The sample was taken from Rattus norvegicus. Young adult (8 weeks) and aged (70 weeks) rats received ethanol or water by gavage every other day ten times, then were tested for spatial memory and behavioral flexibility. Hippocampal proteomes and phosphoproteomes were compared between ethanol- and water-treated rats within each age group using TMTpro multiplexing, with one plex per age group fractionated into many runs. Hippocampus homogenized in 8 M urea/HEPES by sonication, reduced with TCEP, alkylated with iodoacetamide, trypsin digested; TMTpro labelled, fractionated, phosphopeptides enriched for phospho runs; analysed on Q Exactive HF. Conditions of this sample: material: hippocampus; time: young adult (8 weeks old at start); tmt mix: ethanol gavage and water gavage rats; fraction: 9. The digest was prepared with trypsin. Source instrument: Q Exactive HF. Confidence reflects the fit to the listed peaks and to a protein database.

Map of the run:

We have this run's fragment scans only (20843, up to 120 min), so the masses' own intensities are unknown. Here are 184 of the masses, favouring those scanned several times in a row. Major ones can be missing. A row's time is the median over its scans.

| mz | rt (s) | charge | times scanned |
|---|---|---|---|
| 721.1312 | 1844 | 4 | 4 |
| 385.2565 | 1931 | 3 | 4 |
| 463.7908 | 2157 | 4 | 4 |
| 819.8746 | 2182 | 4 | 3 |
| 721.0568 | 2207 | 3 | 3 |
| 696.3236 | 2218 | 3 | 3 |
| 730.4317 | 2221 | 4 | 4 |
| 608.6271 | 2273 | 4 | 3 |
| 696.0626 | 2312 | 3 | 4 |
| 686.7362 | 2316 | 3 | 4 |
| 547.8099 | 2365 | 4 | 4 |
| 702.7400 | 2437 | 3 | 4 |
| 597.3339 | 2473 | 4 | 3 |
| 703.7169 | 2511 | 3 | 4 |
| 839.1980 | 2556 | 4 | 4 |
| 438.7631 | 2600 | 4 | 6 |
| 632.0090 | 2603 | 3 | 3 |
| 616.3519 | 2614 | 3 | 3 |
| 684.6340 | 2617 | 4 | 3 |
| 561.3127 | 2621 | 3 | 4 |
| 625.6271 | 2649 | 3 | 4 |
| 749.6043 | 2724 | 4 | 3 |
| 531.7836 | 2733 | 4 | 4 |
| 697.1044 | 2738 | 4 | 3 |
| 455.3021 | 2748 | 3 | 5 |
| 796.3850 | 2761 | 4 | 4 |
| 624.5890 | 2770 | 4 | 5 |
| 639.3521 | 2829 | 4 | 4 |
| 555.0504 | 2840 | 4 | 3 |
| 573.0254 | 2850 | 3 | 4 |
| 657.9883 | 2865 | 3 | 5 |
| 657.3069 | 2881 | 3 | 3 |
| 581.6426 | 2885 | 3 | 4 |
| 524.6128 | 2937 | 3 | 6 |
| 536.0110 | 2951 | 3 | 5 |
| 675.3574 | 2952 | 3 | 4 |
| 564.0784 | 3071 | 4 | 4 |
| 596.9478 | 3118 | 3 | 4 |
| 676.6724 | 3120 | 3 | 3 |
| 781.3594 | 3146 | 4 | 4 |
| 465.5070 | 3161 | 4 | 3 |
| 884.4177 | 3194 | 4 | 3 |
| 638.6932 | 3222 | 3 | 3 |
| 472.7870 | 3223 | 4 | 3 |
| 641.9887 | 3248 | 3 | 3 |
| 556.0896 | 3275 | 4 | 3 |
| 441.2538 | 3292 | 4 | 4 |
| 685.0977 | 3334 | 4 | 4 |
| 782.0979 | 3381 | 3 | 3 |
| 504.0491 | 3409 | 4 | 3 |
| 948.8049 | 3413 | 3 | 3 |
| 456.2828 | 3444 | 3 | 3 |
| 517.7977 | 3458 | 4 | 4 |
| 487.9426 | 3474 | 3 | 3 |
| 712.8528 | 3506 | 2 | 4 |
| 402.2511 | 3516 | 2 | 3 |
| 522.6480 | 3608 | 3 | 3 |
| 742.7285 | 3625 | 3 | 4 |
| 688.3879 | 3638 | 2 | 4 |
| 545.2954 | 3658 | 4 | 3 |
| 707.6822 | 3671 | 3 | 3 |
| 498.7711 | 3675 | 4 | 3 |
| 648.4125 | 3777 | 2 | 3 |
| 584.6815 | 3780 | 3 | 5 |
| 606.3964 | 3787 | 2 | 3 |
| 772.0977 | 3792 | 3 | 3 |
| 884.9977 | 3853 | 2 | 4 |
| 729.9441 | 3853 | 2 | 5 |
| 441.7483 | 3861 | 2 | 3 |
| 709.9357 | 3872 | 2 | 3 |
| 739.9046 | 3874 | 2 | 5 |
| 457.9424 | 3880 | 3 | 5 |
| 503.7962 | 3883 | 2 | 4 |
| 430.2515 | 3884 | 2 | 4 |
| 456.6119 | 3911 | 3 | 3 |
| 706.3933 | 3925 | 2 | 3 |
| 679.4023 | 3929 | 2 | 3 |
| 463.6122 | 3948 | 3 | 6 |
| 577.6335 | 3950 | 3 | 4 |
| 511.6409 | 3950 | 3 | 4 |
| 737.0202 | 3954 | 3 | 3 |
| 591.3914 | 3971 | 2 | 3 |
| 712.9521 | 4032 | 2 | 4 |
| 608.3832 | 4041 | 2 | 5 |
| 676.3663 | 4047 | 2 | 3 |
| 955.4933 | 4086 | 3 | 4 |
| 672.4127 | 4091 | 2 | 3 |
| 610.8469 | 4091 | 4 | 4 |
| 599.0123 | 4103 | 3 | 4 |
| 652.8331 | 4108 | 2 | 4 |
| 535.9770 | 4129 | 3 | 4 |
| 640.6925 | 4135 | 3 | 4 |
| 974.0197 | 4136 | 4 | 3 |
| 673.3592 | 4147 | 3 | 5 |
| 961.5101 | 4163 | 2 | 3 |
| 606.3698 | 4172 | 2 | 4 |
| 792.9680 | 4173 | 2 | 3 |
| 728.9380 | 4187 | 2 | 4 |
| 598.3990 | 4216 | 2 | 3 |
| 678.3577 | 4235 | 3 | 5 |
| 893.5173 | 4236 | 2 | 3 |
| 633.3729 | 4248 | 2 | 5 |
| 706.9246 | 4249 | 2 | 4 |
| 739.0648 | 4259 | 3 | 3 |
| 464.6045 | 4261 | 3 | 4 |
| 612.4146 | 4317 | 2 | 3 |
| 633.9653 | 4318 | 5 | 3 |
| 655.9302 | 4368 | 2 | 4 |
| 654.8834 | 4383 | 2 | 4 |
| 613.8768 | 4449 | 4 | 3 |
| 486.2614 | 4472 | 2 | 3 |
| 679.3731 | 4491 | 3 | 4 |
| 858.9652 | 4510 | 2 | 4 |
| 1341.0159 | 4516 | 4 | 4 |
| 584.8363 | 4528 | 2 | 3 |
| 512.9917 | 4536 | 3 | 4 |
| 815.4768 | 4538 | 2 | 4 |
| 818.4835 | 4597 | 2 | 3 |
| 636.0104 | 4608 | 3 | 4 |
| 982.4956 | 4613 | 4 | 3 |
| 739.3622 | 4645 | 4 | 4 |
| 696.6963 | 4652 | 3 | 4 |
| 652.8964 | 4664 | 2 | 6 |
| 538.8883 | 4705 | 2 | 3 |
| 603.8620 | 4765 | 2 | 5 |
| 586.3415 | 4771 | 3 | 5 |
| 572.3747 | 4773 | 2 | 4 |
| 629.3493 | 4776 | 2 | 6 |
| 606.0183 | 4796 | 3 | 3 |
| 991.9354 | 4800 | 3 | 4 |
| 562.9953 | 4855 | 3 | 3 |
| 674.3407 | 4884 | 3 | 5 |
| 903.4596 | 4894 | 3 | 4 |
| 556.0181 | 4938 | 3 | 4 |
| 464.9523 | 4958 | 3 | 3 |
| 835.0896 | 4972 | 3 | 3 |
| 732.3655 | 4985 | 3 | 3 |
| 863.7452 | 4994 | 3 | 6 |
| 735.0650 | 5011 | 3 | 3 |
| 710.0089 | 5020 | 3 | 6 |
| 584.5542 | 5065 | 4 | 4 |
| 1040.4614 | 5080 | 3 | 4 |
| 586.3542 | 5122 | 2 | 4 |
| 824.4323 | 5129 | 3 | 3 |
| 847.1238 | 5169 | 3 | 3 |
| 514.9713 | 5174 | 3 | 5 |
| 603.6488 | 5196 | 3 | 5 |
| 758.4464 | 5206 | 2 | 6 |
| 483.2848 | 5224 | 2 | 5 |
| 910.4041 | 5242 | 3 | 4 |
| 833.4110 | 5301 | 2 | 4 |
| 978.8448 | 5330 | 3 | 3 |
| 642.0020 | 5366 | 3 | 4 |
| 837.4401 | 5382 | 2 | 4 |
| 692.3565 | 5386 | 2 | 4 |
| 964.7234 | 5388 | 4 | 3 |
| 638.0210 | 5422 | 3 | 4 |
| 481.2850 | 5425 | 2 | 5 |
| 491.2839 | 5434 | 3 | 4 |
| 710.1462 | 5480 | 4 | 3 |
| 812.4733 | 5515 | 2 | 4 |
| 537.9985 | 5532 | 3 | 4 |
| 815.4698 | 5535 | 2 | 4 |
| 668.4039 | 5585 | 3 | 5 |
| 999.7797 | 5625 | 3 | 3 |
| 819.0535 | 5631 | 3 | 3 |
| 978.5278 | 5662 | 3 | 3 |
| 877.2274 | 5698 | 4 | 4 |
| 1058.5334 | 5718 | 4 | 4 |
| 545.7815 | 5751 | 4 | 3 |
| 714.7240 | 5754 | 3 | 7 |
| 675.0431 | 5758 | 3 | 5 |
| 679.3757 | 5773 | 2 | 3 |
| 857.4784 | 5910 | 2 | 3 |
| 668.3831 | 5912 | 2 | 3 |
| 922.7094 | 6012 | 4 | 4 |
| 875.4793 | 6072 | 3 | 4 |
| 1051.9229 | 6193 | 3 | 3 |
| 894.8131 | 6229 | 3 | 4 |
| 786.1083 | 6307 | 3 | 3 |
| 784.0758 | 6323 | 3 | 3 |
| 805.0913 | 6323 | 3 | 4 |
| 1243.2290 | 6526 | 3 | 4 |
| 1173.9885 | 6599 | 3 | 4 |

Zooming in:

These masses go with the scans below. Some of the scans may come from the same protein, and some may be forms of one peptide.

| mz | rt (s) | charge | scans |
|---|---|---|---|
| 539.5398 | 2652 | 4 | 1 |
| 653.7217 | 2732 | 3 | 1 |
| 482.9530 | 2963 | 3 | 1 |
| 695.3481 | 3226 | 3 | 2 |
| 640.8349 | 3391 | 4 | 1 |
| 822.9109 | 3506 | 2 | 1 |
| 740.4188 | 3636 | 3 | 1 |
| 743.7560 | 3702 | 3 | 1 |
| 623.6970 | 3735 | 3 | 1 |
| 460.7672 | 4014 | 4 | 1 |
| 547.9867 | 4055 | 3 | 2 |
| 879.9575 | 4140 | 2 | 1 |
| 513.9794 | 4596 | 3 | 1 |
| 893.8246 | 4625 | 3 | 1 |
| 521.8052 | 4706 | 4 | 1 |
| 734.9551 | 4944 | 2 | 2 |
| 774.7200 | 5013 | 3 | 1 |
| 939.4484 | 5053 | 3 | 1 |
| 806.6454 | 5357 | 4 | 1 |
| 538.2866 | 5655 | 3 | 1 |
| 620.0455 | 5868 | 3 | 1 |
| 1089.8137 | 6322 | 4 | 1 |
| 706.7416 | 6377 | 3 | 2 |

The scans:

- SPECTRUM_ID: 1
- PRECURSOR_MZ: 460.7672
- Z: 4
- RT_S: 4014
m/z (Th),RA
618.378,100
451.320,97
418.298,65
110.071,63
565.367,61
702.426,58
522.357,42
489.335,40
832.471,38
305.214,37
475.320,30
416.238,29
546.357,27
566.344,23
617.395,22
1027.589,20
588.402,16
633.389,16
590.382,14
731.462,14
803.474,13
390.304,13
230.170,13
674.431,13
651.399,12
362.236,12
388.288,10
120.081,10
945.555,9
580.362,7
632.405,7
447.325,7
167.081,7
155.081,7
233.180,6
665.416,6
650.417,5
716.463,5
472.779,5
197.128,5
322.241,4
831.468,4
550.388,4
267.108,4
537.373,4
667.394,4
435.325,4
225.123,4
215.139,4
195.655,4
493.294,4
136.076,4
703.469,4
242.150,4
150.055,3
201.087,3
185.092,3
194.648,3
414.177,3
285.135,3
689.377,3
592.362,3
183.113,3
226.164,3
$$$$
Annotated peaks: 451.320 = y1 +K(+304.21), 226.164 = y1^2, 566.344 = y2 +D, 667.394 = y3 +T, 418.298 = b1 +(+304.21)-I, 565.367 = b2 +F, 702.426 = b3 +H, 831.468 = b4 +E, 416.238 = b4^2, 472.779 = b5^2 +L, 1027.589 = b6-H2O, 390.304 = a1, 537.373 = a2, 674.431 = a3, 803.474 = a4, 197.128 = LT-H2O internal, 215.139 = LT internal, 267.108 = HE internal, 285.135 = FH internal, 414.177 = FHE internal, 110.071 = H immonium, 120.081 = F immonium, 305.214 = intact tag
Proposed sequence: (+304.21)-IFHELTQTDK(+304.21)
Estimated confidence: high
Source protein: C-1-tetrahydrofolate synthase, cytoplasmic (Mthfd1, P27653)

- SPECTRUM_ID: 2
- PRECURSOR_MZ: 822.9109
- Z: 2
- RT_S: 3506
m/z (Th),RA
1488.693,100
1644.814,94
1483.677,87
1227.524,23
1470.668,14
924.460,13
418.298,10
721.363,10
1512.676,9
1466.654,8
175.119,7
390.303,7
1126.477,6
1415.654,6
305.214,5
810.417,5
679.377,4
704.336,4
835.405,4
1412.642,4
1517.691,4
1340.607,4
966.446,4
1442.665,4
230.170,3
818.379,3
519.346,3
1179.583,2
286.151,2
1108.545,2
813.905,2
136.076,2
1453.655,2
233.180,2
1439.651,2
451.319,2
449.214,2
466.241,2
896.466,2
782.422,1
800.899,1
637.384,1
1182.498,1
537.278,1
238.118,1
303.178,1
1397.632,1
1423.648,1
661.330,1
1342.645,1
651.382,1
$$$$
Annotated peaks: 175.119 = y1 +R, 303.178 = y2 +Q, 466.241 = y3 +Y, 537.278 = y4 +A, 721.363 = y6 +PS, 835.405 = y7 +N, 966.446 = y8 +M, 1126.477 = y9 +C(+57.02), 1227.524 = y10 +T, 418.298 = b1 +(+304.21)-I, 519.346 = b2 +T, 679.377 = b3 +C(+57.02), 810.417 = b4 +M, 924.460 = b5 +N, 1108.545 = b7 +PS, 1179.583 = b8 +A, 1342.645 = b9 +Y, 286.151 = y2-NH3, 449.214 = y3-NH3, 704.336 = y6-NH3, 818.379 = y7-NH3, 390.303 = a1, 651.382 = a3, 782.422 = a4, 896.466 = a5, 813.905 = parent-H2O^2, 1644.814 = parent, 136.076 = Y immonium, 305.214 = intact tag
Proposed sequence: (+304.21)-ITC(+57.02)MNPSAYQR
Estimated confidence: high
Source protein: Versican core protein (Vcan, D4A8Y6)

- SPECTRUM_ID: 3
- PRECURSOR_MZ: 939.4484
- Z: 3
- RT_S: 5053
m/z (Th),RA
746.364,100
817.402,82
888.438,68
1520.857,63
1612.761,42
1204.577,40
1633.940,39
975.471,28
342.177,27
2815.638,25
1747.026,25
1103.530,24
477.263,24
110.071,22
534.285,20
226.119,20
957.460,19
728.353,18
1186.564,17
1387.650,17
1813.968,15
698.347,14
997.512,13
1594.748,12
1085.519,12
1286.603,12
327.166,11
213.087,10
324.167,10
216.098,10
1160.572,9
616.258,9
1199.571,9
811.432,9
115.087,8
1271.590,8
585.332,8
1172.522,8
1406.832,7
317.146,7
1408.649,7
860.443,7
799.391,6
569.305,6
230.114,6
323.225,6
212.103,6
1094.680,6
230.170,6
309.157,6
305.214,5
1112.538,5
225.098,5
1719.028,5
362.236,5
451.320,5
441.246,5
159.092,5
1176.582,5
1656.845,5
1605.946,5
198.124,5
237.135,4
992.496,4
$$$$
Annotated peaks: 342.177 = y3 +HSV, 441.246 = y4 +V, 569.305 = y5 +Q, 698.347 = y6 +E, 811.432 = y7 +L, 997.512 = y8 +W, 1112.538 = y9 +D, 1199.571 = y10 +S, 1286.603 = y11 +S, 1387.650 = y12 +T, 1612.761 = y14 +PQ, 362.236 = b1 +(+304.21)-G, 477.263 = b2 +D, 534.285 = b3 +G, 746.364 = b5 +PD, 817.402 = b6 +A, 888.438 = b7 +A, 975.471 = b8 +S, 1103.530 = b9 +Q, 1204.577 = b10 +T, 324.167 = y3-H2O, 1594.748 = y14-H2O, 728.353 = b5-H2O, 799.391 = b6-H2O, 957.460 = b8-H2O, 1085.519 = b9-H2O, 1186.564 = b10-H2O, 860.443 = a7, 1176.582 = a10, 198.124 = PQ-CO internal, 212.103 = QT-H2O internal, 213.087 = PD internal, 216.098 = SQ internal, 225.098 = HS internal, 226.119 = PQ internal, 230.114 = QT internal, 237.135 = VH internal, 309.157 = QTP-H2O internal, 317.146 = SQT internal, 327.166 = QTP internal, 616.258 = PQTSSD internal, 110.071 = H immonium, 159.092 = W immonium, 305.214 = intact tag
Proposed sequence: (+304.21)-GDGPDAASQTPQTSSDWLEQVHSV
Estimated confidence: high
Source protein: Ankyrin repeat and IBR domain-containing protein 1 (Ankib1, D4A731)

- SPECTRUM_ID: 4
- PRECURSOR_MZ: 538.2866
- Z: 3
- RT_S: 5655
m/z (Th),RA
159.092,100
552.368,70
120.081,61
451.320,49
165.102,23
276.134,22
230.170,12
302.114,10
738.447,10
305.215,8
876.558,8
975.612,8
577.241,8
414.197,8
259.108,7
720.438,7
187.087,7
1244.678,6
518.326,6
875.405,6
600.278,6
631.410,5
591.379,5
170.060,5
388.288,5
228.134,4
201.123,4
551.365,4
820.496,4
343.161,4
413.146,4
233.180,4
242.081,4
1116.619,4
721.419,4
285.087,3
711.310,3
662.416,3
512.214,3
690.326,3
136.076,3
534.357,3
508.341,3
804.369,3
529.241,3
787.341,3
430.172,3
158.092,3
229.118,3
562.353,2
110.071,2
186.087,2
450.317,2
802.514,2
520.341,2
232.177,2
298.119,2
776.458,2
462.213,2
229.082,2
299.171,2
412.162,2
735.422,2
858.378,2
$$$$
Annotated peaks: 451.320 = y1 +K(+304.21), 552.368 = y2 +T, 738.447 = y3 +W, 276.134 = b2 +FQ, 462.213 = b3 +W, 577.241 = b4 +D, 690.326 = b5 +L, 804.369 = b6 +N, 875.405 = b7 +A, 534.357 = y2-H2O, 720.438 = y3-H2O, 721.419 = y3-NH3, 259.108 = b2-NH3, 787.341 = b6-NH3, 858.378 = b7-NH3, 158.092 = NA-CO internal, 186.087 = NA internal, 201.123 = DL-CO internal, 228.134 = LN internal, 229.118 = DL internal, 299.171 = LNA internal, 302.114 = WD internal, 343.161 = DLN internal, 414.197 = DLNA internal, 430.172 = QWD internal, 529.241 = WDLN internal, 120.081 = F immonium, 159.092 = W immonium, 305.215 = intact tag
Proposed sequence: FQWDLNAWTK(+304.21)
Estimated confidence: high
Source protein: Transcription intermediary factor 1-beta (Trim28, O08629)

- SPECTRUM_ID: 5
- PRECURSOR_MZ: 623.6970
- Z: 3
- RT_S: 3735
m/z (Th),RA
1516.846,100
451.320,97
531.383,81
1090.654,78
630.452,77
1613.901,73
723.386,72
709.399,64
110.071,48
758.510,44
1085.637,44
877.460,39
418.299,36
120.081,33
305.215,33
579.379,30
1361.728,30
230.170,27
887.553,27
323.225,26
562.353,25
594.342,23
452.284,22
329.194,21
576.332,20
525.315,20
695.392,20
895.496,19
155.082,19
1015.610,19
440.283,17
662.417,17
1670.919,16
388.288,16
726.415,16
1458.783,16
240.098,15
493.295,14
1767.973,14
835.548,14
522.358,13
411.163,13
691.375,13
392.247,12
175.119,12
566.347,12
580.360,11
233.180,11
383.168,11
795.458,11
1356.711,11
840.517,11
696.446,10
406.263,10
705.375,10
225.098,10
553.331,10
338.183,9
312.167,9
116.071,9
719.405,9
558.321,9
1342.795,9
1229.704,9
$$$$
Annotated peaks: 451.320 = y1 +K(+304.21), 579.379 = y2 +Q, 726.415 = y3 +M(+15.99), 418.299 = b1 +(+304.21)-L, 531.383 = b2 +L, 630.452 = b3 +V, 758.510 = b4 +Q, 887.553 = b5 +E, 1015.610 = b6 +Q, 562.353 = y2-NH3, 662.417 = y3-CH4SO, 305.215 = intact tag
Proposed sequence: (+304.21)-LLVQEQQM(+15.99)QK(+304.21)
Estimated confidence: high
Source protein: RAS protein activator like 2 (Rasal2, A0A8I6ABU3)

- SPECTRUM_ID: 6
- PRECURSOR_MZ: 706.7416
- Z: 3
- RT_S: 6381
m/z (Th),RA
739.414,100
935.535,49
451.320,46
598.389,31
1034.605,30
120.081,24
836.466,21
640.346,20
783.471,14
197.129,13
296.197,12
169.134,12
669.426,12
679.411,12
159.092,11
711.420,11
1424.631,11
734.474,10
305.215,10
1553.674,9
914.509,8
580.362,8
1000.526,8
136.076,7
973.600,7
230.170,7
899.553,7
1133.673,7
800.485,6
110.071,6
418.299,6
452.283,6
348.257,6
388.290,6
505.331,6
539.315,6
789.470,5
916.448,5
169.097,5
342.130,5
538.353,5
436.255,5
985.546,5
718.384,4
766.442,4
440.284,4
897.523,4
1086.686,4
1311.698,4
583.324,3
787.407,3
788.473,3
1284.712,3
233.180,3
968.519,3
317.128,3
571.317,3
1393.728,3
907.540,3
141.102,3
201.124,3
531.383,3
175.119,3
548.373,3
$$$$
Annotated peaks: 451.320 = y1 +K(+304.21), 598.389 = y2 +F, 669.426 = y3 +A, 783.471 = y4 +N, 914.509 = y5 +M, 985.546 = y6 +A, 436.255 = b1 +(+304.21)-M, 583.324 = b2 +F, 640.346 = b3 +G, 739.414 = b4 +V, 836.466 = b5 +P, 935.535 = b6 +V, 1034.605 = b7 +V, 1133.673 = b8 +V, 766.442 = y4-NH3, 968.519 = y6-NH3, 711.420 = a4, 907.540 = a6, 169.134 = VP-CO internal, 197.129 = VP internal, 296.197 = VPV internal, 317.128 = AMN internal, 120.081 = F immonium, 305.215 = intact tag
Proposed sequence: (+304.21)-MFGVPVVVAMNAFK(+304.21)
Estimated confidence: high
Source protein: C-1-tetrahydrofolate synthase, cytoplasmic (Mthfd1, P27653)

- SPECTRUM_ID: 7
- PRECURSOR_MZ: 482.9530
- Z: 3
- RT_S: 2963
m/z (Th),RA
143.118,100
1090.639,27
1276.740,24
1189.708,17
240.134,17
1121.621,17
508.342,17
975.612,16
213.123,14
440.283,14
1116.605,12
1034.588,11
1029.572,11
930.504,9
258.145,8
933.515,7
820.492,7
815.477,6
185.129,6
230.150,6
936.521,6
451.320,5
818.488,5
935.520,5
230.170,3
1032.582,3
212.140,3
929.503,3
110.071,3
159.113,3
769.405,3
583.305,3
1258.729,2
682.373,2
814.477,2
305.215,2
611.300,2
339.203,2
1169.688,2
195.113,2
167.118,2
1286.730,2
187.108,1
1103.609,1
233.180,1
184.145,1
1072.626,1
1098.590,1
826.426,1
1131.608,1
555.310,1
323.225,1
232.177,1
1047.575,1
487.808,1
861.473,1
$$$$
Annotated peaks: 451.320 = y1 +K(+304.21), 814.477 = y4 +SEF, 1029.572 = y7 +GSA, 305.215 = intact tag
Proposed sequence: (+304.21)-LGSASEFK(+304.21)
Estimated confidence: very low
Source protein: Keratin, type II cytoskeletal 73 (Krt73, Q6IG03) (or a close relative), a common contaminant, if the peptide is right

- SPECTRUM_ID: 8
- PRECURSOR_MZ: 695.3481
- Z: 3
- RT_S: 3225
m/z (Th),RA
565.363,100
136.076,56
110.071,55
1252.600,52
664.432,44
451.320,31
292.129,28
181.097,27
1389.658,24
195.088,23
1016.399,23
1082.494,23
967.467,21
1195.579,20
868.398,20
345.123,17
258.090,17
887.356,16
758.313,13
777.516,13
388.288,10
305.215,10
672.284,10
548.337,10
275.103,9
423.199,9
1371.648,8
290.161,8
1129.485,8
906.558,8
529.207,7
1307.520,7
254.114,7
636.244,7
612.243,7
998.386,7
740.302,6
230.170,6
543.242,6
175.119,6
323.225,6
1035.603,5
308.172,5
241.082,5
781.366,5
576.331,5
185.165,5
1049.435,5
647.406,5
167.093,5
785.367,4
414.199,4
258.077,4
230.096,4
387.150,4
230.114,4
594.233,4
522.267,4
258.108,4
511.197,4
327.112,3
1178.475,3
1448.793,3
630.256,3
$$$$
Annotated peaks: 451.320 = y1 +K(+304.21), 565.363 = y2 +N, 664.432 = y3 +V, 777.516 = y4 +L, 906.558 = y5 +E, 1035.603 = y6 +E, 1448.793 = y10, 292.129 = b2 +YQ, 636.244 = b5 +PC(+57.02)S, 1049.435 = b9, 1178.475 = b10 +E, 1307.520 = b11 +E, 548.337 = y2-NH3, 647.406 = y3-NH3, 275.103 = b2-NH3, 327.112 = PC(+57.02)S-H2O internal, 345.123 = PC(+57.02)S internal, 387.150 = QEE internal, 414.199 = PSTQ internal, 529.207 = PC(+57.02)SPS internal, 543.242 = PSTQE internal, 630.256 = PC(+57.02)SPST internal, 672.284 = PSTQEE internal, 136.076 = Y immonium, 305.215 = intact tag
Proposed sequence: YQPC(+57.02)SPSTQEELVNK(+304.21)
Estimated confidence: high
Source protein: Elongation factor G, mitochondrial (Gfm1, Q07803)

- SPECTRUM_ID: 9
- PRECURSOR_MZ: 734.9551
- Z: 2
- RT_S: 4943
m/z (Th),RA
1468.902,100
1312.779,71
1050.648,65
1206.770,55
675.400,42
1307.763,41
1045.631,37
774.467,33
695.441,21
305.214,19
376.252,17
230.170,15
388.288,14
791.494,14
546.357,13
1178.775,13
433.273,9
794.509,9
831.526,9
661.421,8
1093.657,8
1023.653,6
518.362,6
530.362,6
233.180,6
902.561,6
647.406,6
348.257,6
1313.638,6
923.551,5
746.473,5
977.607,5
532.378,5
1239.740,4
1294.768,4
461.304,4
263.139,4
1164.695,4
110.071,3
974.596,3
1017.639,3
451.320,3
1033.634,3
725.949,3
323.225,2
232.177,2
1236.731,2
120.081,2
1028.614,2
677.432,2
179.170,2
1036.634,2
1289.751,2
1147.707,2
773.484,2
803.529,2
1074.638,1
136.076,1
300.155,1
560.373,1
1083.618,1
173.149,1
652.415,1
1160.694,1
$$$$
Annotated peaks: 263.139 = y2 +PF, 695.441 = y3 +K(+304.21), 794.509 = y4 +V, 923.551 = y5 +E, 1036.634 = y6 +L, 1093.657 = y7 +G, 376.252 = b1 +(+304.21)-A, 433.273 = b2 +G, 546.357 = b3 +L, 675.400 = b4 +E, 774.467 = b5 +V, 1206.770 = b6 +K(+304.21), 652.415 = b7^2 +P, 677.432 = y3-H2O, 348.257 = a1, 518.362 = a3, 647.406 = a4, 746.473 = a5, 1178.775 = a6, 725.949 = parent-H2O^2, 1468.902 = parent, 300.155 = GLE internal, 661.421 = EVK(+304.21) internal, 120.081 = F immonium, 305.214 = intact tag
Proposed sequence: (+304.21)-AGLEVK(+304.21)PF
Estimated confidence: high
Source protein: Aspartoacylase (Aspa, Q9R1T5)

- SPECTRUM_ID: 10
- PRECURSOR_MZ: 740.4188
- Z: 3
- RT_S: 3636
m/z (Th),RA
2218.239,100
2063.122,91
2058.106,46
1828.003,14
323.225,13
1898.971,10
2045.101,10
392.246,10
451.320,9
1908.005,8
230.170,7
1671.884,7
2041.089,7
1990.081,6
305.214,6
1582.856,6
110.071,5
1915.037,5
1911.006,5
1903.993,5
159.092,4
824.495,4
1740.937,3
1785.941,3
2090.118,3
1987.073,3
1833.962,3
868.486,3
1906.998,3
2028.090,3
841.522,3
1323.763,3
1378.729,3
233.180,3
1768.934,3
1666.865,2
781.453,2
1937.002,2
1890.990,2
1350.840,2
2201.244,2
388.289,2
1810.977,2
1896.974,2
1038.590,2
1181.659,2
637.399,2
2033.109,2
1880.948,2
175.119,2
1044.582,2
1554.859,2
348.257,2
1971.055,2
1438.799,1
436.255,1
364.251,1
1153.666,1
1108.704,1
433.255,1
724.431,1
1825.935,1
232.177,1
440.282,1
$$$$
Annotated peaks: 451.320 = y1 +K(+304.21), 637.399 = y2 +W, 724.431 = y3 +S, 781.453 = y4 +G, 868.486 = y5 +S, 1038.590 = y7 +GL, 1378.729 = y10 +PNE, 1828.003 = y14, 392.246 = b1 +(+304.21)-S, 841.522 = b5, 1181.659 = b8 +PNE, 1438.799 = b11 +GLS, 1582.856 = b13 +GS, 1768.934 = b14 +W, 1810.977 = y14-NH3, 824.495 = b5-NH3, 364.251 = a1, 1153.666 = a8, 1554.859 = a13, 1740.937 = a14, 159.092 = W immonium, 305.214 = intact tag
Proposed sequence: (+304.21)-SPPVRPNEGLSGSWK(+304.21)
Estimated confidence: high
Source protein: Zinc finger protein 704 (Zfp704, A0ABK0M3C0)

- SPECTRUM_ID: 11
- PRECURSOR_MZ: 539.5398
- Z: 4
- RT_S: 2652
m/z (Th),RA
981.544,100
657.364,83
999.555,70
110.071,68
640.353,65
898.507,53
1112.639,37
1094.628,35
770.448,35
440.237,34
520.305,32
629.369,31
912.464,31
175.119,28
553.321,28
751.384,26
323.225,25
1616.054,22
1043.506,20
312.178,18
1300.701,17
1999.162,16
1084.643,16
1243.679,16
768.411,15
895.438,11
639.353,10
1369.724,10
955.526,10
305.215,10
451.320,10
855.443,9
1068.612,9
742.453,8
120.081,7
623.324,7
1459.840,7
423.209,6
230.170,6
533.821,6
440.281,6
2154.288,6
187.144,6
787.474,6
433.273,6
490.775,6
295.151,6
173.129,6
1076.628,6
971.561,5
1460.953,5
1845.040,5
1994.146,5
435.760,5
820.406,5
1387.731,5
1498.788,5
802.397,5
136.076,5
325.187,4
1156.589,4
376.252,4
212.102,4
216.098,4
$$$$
Annotated peaks: 175.119 = y1 +R, 312.178 = y2 +H, 440.237 = y3 +Q, 553.321 = y4 +L, 640.353 = y5 +S, 768.411 = y6 +Q, 855.443 = y7 +S, 912.464 = y8 +G, 1043.506 = y9 +M, 1156.589 = y10 +L, 1498.788 = y13 +IQT, 376.252 = b1 +(+304.21)-A, 433.273 = b2 +G, 520.305 = b3 +S, 657.364 = b4 +H, 770.448 = b5 +I, 898.507 = b6 +Q, 999.555 = b7 +T, 1112.639 = b8 +L, 1243.679 = b9 +M, 1300.701 = b10 +G, 1387.731 = b11 +S, 295.151 = y2-NH3, 423.209 = y3-NH3, 623.324 = y5-NH3, 751.384 = y6-NH3, 895.438 = y8-NH3, 639.353 = b4-H2O, 981.544 = b7-H2O, 1094.628 = b8-H2O, 1369.724 = b11-H2O, 629.369 = a4, 742.453 = a5, 971.561 = a7, 1084.643 = a8, 216.098 = SQ internal, 110.071 = H immonium, 305.215 = intact tag
Proposed sequence: (+304.21)-AGSHIQTLMGSQSLQHR
Estimated confidence: high
Source protein: Leucine-rich repeat-containing protein 7 (Lrrc7, P70587)

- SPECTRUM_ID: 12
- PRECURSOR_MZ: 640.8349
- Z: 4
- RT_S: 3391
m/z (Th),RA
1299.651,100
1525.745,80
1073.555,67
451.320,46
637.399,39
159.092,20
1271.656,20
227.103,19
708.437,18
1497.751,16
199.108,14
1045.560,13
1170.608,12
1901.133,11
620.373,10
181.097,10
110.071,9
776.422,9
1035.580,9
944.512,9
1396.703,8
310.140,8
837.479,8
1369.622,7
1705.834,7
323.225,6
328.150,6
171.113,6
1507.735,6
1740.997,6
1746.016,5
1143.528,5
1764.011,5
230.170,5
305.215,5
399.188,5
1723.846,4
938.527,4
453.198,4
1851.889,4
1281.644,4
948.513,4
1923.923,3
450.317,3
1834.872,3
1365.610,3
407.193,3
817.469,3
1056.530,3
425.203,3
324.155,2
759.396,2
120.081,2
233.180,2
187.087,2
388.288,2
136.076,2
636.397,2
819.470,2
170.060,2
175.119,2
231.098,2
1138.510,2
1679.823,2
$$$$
Annotated peaks: 451.320 = y1 +K(+304.21), 637.399 = y2 +W, 708.437 = y3 +A, 837.479 = y4 +E, 938.527 = y5 +T, 1035.580 = y6 +P, 776.422 = b4, 944.512 = b6 +PA, 1073.555 = b7 +E, 1170.608 = b8 +P, 1299.651 = b9 +E, 1396.703 = b10 +P, 1525.745 = b11 +E, 1723.846 = b13 +PT, 1923.923 = b15 +EA, 620.373 = y2-NH3, 819.470 = y4-H2O, 759.396 = b4-NH3, 1056.530 = b7-NH3, 1281.644 = b9-H2O, 1507.735 = b11-H2O, 1705.834 = b13-H2O, 1834.872 = b14-H2O, 1045.560 = a7, 1271.656 = a9, 1497.751 = a11, 171.113 = PT-CO internal, 181.097 = PT-H2O internal, 199.108 = PT internal, 227.103 = EP internal, 231.098 = TE internal, 310.140 = EPT-H2O internal, 324.155 = PEP internal, 328.150 = EPT internal, 399.188 = PTEA internal, 425.203 = PEPT internal, 453.198 = EPEP internal, 159.092 = W immonium, 305.215 = intact tag
Proposed sequence: (+304.21)-RGEEPAEPEPEPTEAWK(+304.21)
Estimated confidence: high
Source protein: Protein 4.1 (Epb41, A6ISR5)

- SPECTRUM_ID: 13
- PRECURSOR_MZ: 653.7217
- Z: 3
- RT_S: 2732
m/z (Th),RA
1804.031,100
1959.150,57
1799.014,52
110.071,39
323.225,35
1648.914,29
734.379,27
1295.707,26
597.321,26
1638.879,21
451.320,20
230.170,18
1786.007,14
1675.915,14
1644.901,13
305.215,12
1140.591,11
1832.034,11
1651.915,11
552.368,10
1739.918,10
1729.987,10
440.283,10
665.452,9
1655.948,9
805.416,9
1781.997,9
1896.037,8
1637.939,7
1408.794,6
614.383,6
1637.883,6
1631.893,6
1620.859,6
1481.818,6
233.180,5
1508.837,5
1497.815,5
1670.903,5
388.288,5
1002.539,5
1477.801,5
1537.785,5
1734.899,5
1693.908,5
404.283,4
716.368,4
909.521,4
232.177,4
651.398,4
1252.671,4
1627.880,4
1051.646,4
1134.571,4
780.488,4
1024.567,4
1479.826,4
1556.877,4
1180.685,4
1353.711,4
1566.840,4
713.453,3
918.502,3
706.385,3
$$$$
Annotated peaks: 451.320 = y1 +K(+304.21), 651.398 = y3 +AE, 1051.646 = b3 +(+304.21)-QWK(+304.21), 1180.685 = b4 +E, 1508.837 = b7 +QAE, 1959.150 = parent, 305.215 = intact tag
Proposed sequence: (+304.21)-QWK(+304.21)EQAEK(+304.21)
Estimated confidence: low

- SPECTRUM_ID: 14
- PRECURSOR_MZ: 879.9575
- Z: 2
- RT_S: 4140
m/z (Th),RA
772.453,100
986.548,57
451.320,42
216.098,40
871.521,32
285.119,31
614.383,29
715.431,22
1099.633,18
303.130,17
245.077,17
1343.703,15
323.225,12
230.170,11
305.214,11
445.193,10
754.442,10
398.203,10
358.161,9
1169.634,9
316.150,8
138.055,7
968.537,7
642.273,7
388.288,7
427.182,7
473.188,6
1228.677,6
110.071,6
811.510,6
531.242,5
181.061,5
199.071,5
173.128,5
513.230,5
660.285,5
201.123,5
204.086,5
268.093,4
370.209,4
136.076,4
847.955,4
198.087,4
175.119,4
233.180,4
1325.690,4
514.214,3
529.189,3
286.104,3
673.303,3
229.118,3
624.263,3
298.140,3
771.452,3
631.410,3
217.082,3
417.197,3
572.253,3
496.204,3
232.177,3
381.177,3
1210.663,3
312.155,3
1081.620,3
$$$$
Annotated peaks: 451.320 = y1 +K(+304.21), 614.383 = y2 +Y, 715.431 = y3 +T, 772.453 = y4 +G, 871.521 = y5 +V, 986.548 = y6 +D, 1099.633 = y7 +I, 1228.677 = y8 +E, 1343.703 = y9 +D, 216.098 = b2 +SQ, 303.130 = b3 +S, 531.242 = b5 +ID, 660.285 = b6 +E, 754.442 = y4-H2O, 968.537 = y6-H2O, 1081.620 = y7-H2O, 1210.663 = y8-H2O, 1325.690 = y9-H2O, 198.087 = b2-H2O, 199.071 = b2-NH3, 285.119 = b3-H2O, 286.104 = b3-NH3, 398.203 = b4-H2O, 513.230 = b5-H2O, 514.214 = b5-NH3, 642.273 = b6-H2O, 173.128 = SI-CO internal, 201.123 = SI internal, 217.082 = DE-CO internal, 229.118 = ID internal, 245.077 = DE internal, 298.140 = SID-H2O internal, 316.150 = SID internal, 358.161 = IDE internal, 445.193 = SIDE internal, 473.188 = DEID internal, 136.076 = Y immonium, 305.214 = intact tag
Proposed sequence: SQSIDEIDVGTYK(+304.21)
Estimated confidence: high
Source protein: Leucine-rich repeat-containing protein 7 (Lrrc7, P70587)

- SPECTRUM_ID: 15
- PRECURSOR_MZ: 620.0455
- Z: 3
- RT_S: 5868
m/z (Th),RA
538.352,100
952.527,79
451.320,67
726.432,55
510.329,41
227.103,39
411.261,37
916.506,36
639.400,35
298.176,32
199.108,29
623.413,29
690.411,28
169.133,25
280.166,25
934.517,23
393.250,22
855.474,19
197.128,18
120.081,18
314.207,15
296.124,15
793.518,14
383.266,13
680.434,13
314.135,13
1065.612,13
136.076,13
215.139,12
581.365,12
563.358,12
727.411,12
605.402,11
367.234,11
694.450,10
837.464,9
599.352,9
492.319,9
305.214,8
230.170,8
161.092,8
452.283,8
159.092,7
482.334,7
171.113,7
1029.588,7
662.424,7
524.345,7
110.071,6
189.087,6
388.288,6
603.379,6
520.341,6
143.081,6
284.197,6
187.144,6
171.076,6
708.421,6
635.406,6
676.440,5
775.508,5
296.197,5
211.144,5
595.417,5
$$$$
Annotated peaks: 451.320 = y1 +K(+304.21), 538.352 = y2 +S, 639.400 = y3 +T, 726.432 = y4 +S, 855.474 = y5 +E, 952.527 = y6 +P, 1065.612 = y7 +L, 171.113 = b2 +LG, 284.197 = b3 +I, 581.365 = b6 +PVT, 694.450 = b7 +I, 793.518 = b8 +V, 520.341 = y2-H2O, 708.421 = y4-H2O, 837.464 = y5-H2O, 934.517 = y6-H2O, 563.358 = b6-H2O, 676.440 = b7-H2O, 775.508 = b8-H2O, 161.092 = ST-CO internal, 169.133 = PV-CO internal, 171.076 = ST-H2O internal, 187.144 = TI-CO internal, 189.087 = ST internal, 197.128 = PV internal, 199.108 = PE-CO internal, 211.144 = IP internal, 215.139 = TI internal, 227.103 = PE internal, 280.166 = PVT-H2O internal, 296.124 = PES-H2O internal, 296.197 = VTI-H2O internal, 298.176 = PVT internal, 314.135 = PES internal, 314.207 = VTI internal, 367.234 = GIPV internal, 411.261 = IPVT internal, 510.329 = PVTIV internal, 623.413 = PVTIVL internal, 305.214 = intact tag
Proposed sequence: LGIPVTIVLPESTSK(+304.21)
Estimated confidence: high
Source protein: Serine dehydratase-like (Sdsl, A0A6N3IN21)

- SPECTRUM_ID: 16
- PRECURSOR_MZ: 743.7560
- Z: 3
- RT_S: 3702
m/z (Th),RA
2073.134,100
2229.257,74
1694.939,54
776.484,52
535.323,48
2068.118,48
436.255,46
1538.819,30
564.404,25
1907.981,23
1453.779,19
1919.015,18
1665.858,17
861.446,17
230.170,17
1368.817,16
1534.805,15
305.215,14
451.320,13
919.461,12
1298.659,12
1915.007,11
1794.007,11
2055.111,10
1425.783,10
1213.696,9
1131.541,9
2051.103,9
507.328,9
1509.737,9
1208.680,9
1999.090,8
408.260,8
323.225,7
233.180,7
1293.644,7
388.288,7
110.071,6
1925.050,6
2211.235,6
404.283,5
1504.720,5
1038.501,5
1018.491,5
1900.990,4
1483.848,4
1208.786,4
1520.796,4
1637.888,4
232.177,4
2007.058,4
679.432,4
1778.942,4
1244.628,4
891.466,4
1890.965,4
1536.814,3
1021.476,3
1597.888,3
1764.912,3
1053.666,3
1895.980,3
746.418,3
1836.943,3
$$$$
Annotated peaks: 451.320 = y1 +K(+304.21), 564.404 = y2 +L, 679.432 = y3 +D, 776.484 = y4 +P, 1208.786 = y5 +K(+304.21), 1368.817 = y6 +C(+57.02), 1483.848 = y7 +D, 1597.888 = y8 +N, 1694.939 = y9 +P, 1794.007 = y10 +V, 436.255 = b1 +(+304.21)-M, 535.323 = b2 +V, 746.418 = b4 +PN, 861.446 = b5 +D, 1021.476 = b6 +C(+57.02), 1453.779 = b7 +K(+304.21), 1665.858 = b9 +PD, 1778.942 = b10 +L, 408.260 = a1, 507.328 = a2, 1425.783 = a7, 2229.257 = parent, 919.461 = PNDC(+57.02)K(+304.21) internal, 305.215 = intact tag
Proposed sequence: (+304.21)-MVPNDC(+57.02)K(+304.21)PDLK(+304.21)
Estimated confidence: high
Source protein: N-chimaerin (Chn1, P30337)

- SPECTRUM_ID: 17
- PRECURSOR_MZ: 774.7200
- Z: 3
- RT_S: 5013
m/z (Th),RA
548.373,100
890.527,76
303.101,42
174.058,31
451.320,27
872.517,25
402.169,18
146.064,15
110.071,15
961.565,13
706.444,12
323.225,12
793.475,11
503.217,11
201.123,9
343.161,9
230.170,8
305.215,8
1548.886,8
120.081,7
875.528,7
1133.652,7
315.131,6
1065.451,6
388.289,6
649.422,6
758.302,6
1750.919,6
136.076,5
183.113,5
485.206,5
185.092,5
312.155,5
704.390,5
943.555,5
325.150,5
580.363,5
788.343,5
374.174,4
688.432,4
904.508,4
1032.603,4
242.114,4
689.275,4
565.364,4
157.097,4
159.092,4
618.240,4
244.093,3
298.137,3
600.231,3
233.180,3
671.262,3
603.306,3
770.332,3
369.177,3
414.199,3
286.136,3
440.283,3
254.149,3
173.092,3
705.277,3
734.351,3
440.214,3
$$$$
Annotated peaks: 451.320 = y1 +K(+304.21), 548.373 = y2 +P, 649.422 = y3 +T, 706.444 = y4 +G, 793.475 = y5 +S, 890.527 = y6 +P, 961.565 = y7 +A, 1032.603 = y8 +A, 1133.652 = y9 +T, 174.058 = b1 +(+42.01)-M, 303.101 = b2 +E, 402.169 = b3 +V, 503.217 = b4 +T, 618.240 = b5 +D, 705.277 = b6 +S, 688.432 = y4-H2O, 872.517 = y6-H2O, 943.555 = y7-H2O, 485.206 = b4-H2O, 600.231 = b5-H2O, 758.302 = b7-H2O, 146.064 = a1, 374.174 = a3, 157.097 = PS-CO internal, 173.092 = TA internal, 183.113 = VT-H2O internal, 185.092 = PS internal, 201.123 = VT internal, 242.114 = PSG internal, 244.093 = QD internal, 315.131 = AQD internal, 343.161 = PSGT internal, 414.199 = QDAV internal, 440.214 = PSGTP internal, 305.215 = intact tag
Proposed sequence: (+42.01)-MEVTDSAQDAVTAAPSGTPK(+304.21)
Estimated confidence: high
Source protein: GRIP and coiled-coil domain-containing protein 2 (Gcc2, A0A0H2UH94)

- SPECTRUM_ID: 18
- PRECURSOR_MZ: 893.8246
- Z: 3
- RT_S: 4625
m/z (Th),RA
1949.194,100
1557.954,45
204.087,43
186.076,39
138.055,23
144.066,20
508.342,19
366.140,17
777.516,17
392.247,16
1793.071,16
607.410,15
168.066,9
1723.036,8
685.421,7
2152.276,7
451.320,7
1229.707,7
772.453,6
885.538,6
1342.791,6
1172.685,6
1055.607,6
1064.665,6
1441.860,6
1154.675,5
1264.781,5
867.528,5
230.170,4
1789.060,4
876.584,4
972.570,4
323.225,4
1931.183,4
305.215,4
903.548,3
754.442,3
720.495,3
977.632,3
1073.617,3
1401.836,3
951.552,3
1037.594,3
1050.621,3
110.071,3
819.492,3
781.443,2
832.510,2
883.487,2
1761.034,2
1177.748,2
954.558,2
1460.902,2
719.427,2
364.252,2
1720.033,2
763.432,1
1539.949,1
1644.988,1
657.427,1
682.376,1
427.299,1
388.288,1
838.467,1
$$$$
Annotated peaks: 451.320 = y1 +K(+304.21), 508.342 = y2 +G, 607.410 = y3 +V, 720.495 = y4 +I, 777.516 = y5 +G, 876.584 = y6 +V, 977.632 = y7 +T, 1064.665 = y8 +S, 1177.748 = y9 +L, 1264.781 = y10 +S, 1460.902 = y12 +PV, 1557.954 = y13 +P, 392.247 = b1 +(+304.21)-S, 685.421 = b4 +PPV, 772.453 = b5 +S, 885.538 = b6 +L, 972.570 = b7 +S, 1073.617 = b8 +T, 1172.685 = b9 +V, 1229.707 = b10 +G, 1342.791 = b11 +I, 1441.860 = b12 +V, 1539.949 = y13-H2O, 754.442 = b5-H2O, 867.528 = b6-H2O, 954.558 = b7-H2O, 1055.607 = b8-H2O, 1154.675 = b9-H2O, 364.252 = a1, 657.427 = a4, 138.055 = oxonium HexNAc fragment, 144.066 = oxonium HexNAc fragment, 168.066 = oxonium HexNAc-2H2O, 186.076 = oxonium HexNAc-H2O, 204.087 = oxonium HexNAc, 366.140 = oxonium HexHexNAc, 1949.194 = Y0, 2152.276 = Y1, 305.215 = intact tag
Proposed sequence: (+304.21)-SPPVSLSTVGIVGK(+304.21) + O-linked sugar of composition HexNAc2Hex2 (+730.264 Da) (site open)
Estimated confidence: fairly high
Source protein: Versican core protein (Vcan, D4A8Y6)

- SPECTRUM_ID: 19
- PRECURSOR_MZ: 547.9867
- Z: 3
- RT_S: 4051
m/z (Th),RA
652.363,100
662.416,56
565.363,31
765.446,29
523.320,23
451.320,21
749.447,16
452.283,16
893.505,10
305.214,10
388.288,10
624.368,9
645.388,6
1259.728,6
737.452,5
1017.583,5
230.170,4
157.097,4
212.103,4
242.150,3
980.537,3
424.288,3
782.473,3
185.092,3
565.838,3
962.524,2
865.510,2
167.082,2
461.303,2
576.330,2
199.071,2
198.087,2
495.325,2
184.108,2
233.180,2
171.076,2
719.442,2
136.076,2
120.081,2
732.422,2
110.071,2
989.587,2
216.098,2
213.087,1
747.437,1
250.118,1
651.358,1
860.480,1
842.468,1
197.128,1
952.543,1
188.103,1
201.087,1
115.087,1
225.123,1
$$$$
Annotated peaks: 451.320 = y1 +K(+304.21), 565.363 = y2 +N, 662.416 = y3 +P, 749.447 = y4 +S, 452.283 = b1 +(+304.21)-F, 523.320 = b2 +A, 652.363 = b3 +E, 765.446 = b4 +L, 893.505 = b5 +Q, 980.537 = b6 +S, 645.388 = y3-NH3, 732.422 = y4-NH3, 860.480 = y5-NH3, 747.437 = b4-H2O, 962.524 = b6-H2O, 424.288 = a1, 495.325 = a2, 624.368 = a3, 737.452 = a4, 865.510 = a5, 952.543 = a6, 157.097 = SP-CO internal, 167.082 = SP-H2O internal, 184.108 = PN-CO internal, 185.092 = SP internal, 188.103 = QS-CO internal, 198.087 = QS-H2O internal, 201.087 = AE internal, 212.103 = PN internal, 216.098 = QS internal, 242.150 = LQ internal, 120.081 = F immonium, 305.214 = intact tag
Proposed sequence: (+304.21)-FAELQSPNK(+304.21)
Estimated confidence: high
Source protein: Cytosolic non-specific dipeptidase (Cndp2, Q6Q0N1)

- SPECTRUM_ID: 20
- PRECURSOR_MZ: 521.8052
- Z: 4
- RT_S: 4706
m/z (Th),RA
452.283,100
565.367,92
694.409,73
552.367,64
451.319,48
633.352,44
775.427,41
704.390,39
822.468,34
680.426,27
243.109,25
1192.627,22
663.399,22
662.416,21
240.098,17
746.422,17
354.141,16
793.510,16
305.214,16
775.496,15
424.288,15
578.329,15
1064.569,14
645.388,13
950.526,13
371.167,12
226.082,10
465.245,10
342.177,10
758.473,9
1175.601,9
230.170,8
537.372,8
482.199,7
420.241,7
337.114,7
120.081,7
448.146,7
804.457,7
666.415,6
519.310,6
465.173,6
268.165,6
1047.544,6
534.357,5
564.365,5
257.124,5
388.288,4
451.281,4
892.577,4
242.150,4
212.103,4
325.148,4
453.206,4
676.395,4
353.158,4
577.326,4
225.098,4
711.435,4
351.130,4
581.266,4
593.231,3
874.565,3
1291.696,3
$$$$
Annotated peaks: 451.319 = y1 +K(+304.21), 552.367 = y2 +T, 680.426 = y3 +Q, 793.510 = y4 +L, 892.577 = y5 +V, 452.283 = b1 +(+304.21)-F, 565.367 = b2 +L, 694.409 = b3 +E, 822.468 = b4 +Q, 950.526 = b5 +Q, 1064.569 = b6 +N, 1192.627 = b7 +Q, 1291.696 = b8 +V, 534.357 = y2-H2O, 662.416 = y3-H2O, 663.399 = y3-NH3, 775.496 = y4-H2O, 874.565 = y5-H2O, 676.395 = b3-H2O, 804.457 = b4-H2O, 1047.544 = b6-NH3, 1175.601 = b7-NH3, 424.288 = a1, 537.372 = a2, 666.415 = a3, 242.150 = LQ internal, 243.109 = QN internal, 257.124 = QQ internal, 342.177 = NQV internal, 371.167 = QQN internal, 120.081 = F immonium, 305.214 = intact tag
Proposed sequence: (+304.21)-FLEQQNQVLQTK(+304.21)
Estimated confidence: high
Source protein: Keratin, type II cytoskeletal 73 (Krt73, Q6IG03) (or a close relative), a common contaminant

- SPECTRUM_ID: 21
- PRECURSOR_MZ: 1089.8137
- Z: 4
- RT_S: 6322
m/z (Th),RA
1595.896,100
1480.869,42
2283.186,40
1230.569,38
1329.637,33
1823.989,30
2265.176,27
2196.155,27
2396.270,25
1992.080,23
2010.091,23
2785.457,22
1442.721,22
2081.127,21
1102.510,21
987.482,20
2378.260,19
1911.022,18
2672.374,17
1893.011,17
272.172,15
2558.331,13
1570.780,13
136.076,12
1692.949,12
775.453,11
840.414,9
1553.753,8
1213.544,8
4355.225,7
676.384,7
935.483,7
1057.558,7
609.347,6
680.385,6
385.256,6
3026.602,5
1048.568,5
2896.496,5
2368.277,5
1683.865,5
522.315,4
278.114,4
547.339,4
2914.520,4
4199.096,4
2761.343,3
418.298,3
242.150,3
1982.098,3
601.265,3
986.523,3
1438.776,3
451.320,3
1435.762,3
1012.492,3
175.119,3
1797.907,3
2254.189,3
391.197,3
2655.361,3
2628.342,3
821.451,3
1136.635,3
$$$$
Annotated peaks: 175.119 = y1 +R, 272.172 = y2 +P, 385.256 = y3 +L, 522.315 = y4 +H, 609.347 = y5 +S, 680.385 = y6 +A, 840.414 = y7 +C(+57.02), 987.482 = y8 +F, 1102.510 = y9 +D, 1230.569 = y10 +Q, 1329.637 = y11 +V, 1442.721 = y12 +L, 1570.780 = y13 +Q, 1683.865 = y14 +L, 1797.907 = y15 +N, 2761.343 = y24, 418.298 = b1 +(+304.21)-L, 547.339 = b2 +E, 676.384 = b3 +E, 775.453 = b4 +V, 935.483 = b5 +C(+57.02), 1048.568 = b6 +L, 1480.869 = b7 +K(+304.21), 1595.896 = b8 +D, 1692.949 = b9 +P, 1823.989 = b10 +M, 1911.022 = b11 +S, 2010.091 = b12 +V, 2081.127 = b13 +A, 2196.155 = b14 +D, 2283.186 = b15 +S, 2396.270 = b16 +L, 2914.520 = b20, 1213.544 = y10-NH3, 1553.753 = y13-NH3, 1893.011 = b11-H2O, 1992.080 = b12-H2O, 2265.176 = b15-H2O, 2378.260 = b16-H2O, 2655.361 = b18-H2O, 2896.496 = b20-H2O, 1982.098 = a12, 2368.277 = a16, 242.150 = LQ internal, 278.114 = YN internal, 391.197 = LYN internal, 601.265 = PMSVAD internal, 821.451 = C(+57.02)LK(+304.21)D internal, 136.076 = Y immonium
Proposed sequence: (+304.21)-LEEVC(+57.02)LK(+304.21)DPMSVADSLYNLQLVQDFC(+57.02)ASHLPR
Estimated confidence: high
Source protein: Calmodulin regulated spectrin-associated protein family, member 3 (Camsap3, A0A8I6AHT4)

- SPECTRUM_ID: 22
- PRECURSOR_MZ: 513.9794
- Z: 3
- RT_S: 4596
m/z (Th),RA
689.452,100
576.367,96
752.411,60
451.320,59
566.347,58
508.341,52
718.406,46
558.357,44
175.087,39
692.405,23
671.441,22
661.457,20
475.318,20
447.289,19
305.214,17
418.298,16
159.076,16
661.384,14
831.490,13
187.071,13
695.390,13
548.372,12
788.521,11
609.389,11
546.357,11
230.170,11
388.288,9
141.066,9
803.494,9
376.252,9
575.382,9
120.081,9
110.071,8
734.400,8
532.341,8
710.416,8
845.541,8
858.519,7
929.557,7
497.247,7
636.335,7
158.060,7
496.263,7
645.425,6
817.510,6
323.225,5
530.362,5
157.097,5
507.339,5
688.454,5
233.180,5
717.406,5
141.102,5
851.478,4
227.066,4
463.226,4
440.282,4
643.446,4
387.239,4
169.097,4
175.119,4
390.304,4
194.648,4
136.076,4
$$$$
Annotated peaks: 451.320 = y1 +K(+304.21), 566.347 = y2 +D, 695.390 = y3 +E, 752.411 = y4 +G, 851.478 = y5 +V, 418.298 = b1 +(+304.21)-L, 475.318 = b2 +G, 576.367 = b3 +T, 689.452 = b4 +L, 788.521 = b5 +V, 845.541 = b6 +G, 734.400 = y4-H2O, 558.357 = b3-H2O, 671.441 = b4-H2O, 390.304 = a1, 548.372 = a3, 661.457 = a4, 141.066 = GT-H2O internal, 157.097 = VG internal, 159.076 = GT internal, 187.071 = GE internal, 305.214 = intact tag
Proposed sequence: (+304.21)-LGTLVGEDK(+304.21)
Estimated confidence: high
Source protein: NADH dehydrogenase [ubiquinone] 1 alpha subcomplex subunit 12 (Ndufa12, F1LXA0)

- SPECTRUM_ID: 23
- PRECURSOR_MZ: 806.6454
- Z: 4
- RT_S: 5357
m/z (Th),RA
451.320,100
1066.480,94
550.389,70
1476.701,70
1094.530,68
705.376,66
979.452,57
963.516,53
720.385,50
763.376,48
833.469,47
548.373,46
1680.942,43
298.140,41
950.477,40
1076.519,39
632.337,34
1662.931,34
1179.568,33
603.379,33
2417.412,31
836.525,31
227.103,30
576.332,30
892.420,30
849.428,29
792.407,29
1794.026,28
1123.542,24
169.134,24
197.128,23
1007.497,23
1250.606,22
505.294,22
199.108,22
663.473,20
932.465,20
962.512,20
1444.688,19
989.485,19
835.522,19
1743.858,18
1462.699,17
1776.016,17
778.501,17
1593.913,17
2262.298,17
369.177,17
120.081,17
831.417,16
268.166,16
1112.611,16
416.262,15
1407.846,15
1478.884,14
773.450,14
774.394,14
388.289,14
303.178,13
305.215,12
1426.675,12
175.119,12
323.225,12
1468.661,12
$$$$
Annotated peaks: 175.119 = y1 +R, 303.178 = y3 +GA, 416.262 = y4 +L, 632.337 = y6 +SE, 763.376 = y7 +M, 892.420 = y8 +E, 979.452 = y9 +S, 1066.480 = y10 +S, 1179.568 = y11 +L, 1250.606 = y12 +A, 1476.701 = y14 +PE, 1743.858 = y17 +PVA, 505.294 = b2 +(+304.21)-AE, 576.332 = b3 +A, 705.376 = b4 +E, 792.407 = b5 +S, 849.428 = b6 +G, 950.477 = b7 +T, 1007.497 = b8 +G, 1094.530 = b9 +S, 774.394 = b5-H2O, 831.417 = b6-H2O, 932.465 = b7-H2O, 989.485 = b8-H2O, 1076.519 = b9-H2O, 1462.699 = b13-H2O, 169.134 = PV-CO internal, 197.128 = PV internal, 199.108 = PT internal, 227.103 = PE internal, 268.166 = PVA internal, 298.140 = APE internal, 369.177 = APEA internal, 305.215 = intact tag
Proposed sequence: (+304.21)-AEAESGTGSPTSTPVAPEALSSEMSELGAR
Estimated confidence: high
Source protein: Calmodulin regulated spectrin-associated protein family, member 3 (Camsap3, A0A8I6AHT4)

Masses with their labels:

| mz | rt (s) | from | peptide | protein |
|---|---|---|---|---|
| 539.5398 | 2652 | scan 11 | (+304.21)-AGSHIQTLMGSQSLQHR | Lrrc7 |
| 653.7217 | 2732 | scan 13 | (+304.21)-QWK(+304.21)EQAEK(+304.21) (uncertain) | - |
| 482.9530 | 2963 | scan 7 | (+304.21)-LGSASEFK(+304.21) (only a guess) | Krt73 (or a close relative), a contaminant, if the peptide is right |
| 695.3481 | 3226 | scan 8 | YQPC(+57.02)SPSTQEELVNK(+304.21) | Gfm1 |
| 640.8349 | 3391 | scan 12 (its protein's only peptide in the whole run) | (+304.21)-RGEEPAEPEPEPTEAWK(+304.21) | Epb41 (rests on one peptide) |
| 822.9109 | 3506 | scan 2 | (+304.21)-ITC(+57.02)MNPSAYQR | Vcan |
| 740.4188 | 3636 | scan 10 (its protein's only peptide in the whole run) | (+304.21)-SPPVRPNEGLSGSWK(+304.21) | Zfp704 (rests on one peptide) |
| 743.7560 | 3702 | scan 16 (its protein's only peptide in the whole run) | (+304.21)-MVPNDC(+57.02)K(+304.21)PDLK(+304.21) | Chn1 (rests on one peptide) |
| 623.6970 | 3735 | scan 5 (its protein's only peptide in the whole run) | (+304.21)-LLVQEQQM(+15.99)QK(+304.21) | Rasal2 (rests on one peptide) |
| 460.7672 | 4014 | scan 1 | (+304.21)-IFHELTQTDK(+304.21) | Mthfd1 |
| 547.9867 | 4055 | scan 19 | (+304.21)-FAELQSPNK(+304.21) | Cndp2 |
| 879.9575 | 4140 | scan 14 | SQSIDEIDVGTYK(+304.21) | Lrrc7 |
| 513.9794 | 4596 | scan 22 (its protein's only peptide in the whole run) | (+304.21)-LGTLVGEDK(+304.21) | Ndufa12 (rests on one peptide) |
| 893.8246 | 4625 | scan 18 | (+304.21)-SPPVSLSTVGIVGK(+304.21) with O-linked sugar of composition HexNAc2Hex2 (+730.264 Da) (unlocalised) | Vcan |
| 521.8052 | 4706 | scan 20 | (+304.21)-FLEQQNQVLQTK(+304.21) | Krt73 (or a close relative), a contaminant |
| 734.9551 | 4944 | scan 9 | (+304.21)-AGLEVK(+304.21)PF | Aspa |
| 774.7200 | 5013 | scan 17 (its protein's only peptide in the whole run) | (+42.01)-MEVTDSAQDAVTAAPSGTPK(+304.21) | Gcc2 (rests on one peptide) |
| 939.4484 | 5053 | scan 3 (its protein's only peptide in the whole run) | (+304.21)-GDGPDAASQTPQTSSDWLEQVHSV | Ankib1 (rests on one peptide) |
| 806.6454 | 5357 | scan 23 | (+304.21)-AEAESGTGSPTSTPVAPEALSSEMSELGAR | Camsap3 |
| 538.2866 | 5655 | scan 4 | FQWDLNAWTK(+304.21) | Trim28 |
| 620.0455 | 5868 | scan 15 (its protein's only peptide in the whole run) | LGIPVTIVLPESTSK(+304.21) | Sdsl (rests on one peptide) |
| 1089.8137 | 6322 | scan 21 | (+304.21)-LEEVC(+57.02)LK(+304.21)DPMSVADSLYNLQLVQDFC(+57.02)ASHLPR | Camsap3 |
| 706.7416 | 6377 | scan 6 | (+304.21)-MFGVPVVVAMNAFK(+304.21) | Mthfd1 |

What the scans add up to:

- Scans 1 and 6: 2 peptides of C-1-tetrahydrofolate synthase, cytoplasmic (Mthfd1, P27653). These scans cover residues 464-473 and 747-760 of its 935 residues.
- Scans 2 and 18: 2 peptides of Versican core protein (Vcan, D4A8Y6). These scans cover residues 824-837 and 3311-3321 of its 3357 residues.
- Scans 11 and 14: 2 peptides of Leucine-rich repeat-containing protein 7 (Lrrc7, P70587). These scans cover residues 947-959 and 1326-1342 of its 1490 residues.
- Scans 21 and 23: 2 peptides of Calmodulin regulated spectrin-associated protein family, member 3 (Camsap3, A0A8I6AHT4). These scans cover residues 279-310 and 607-636 of its 1281 residues.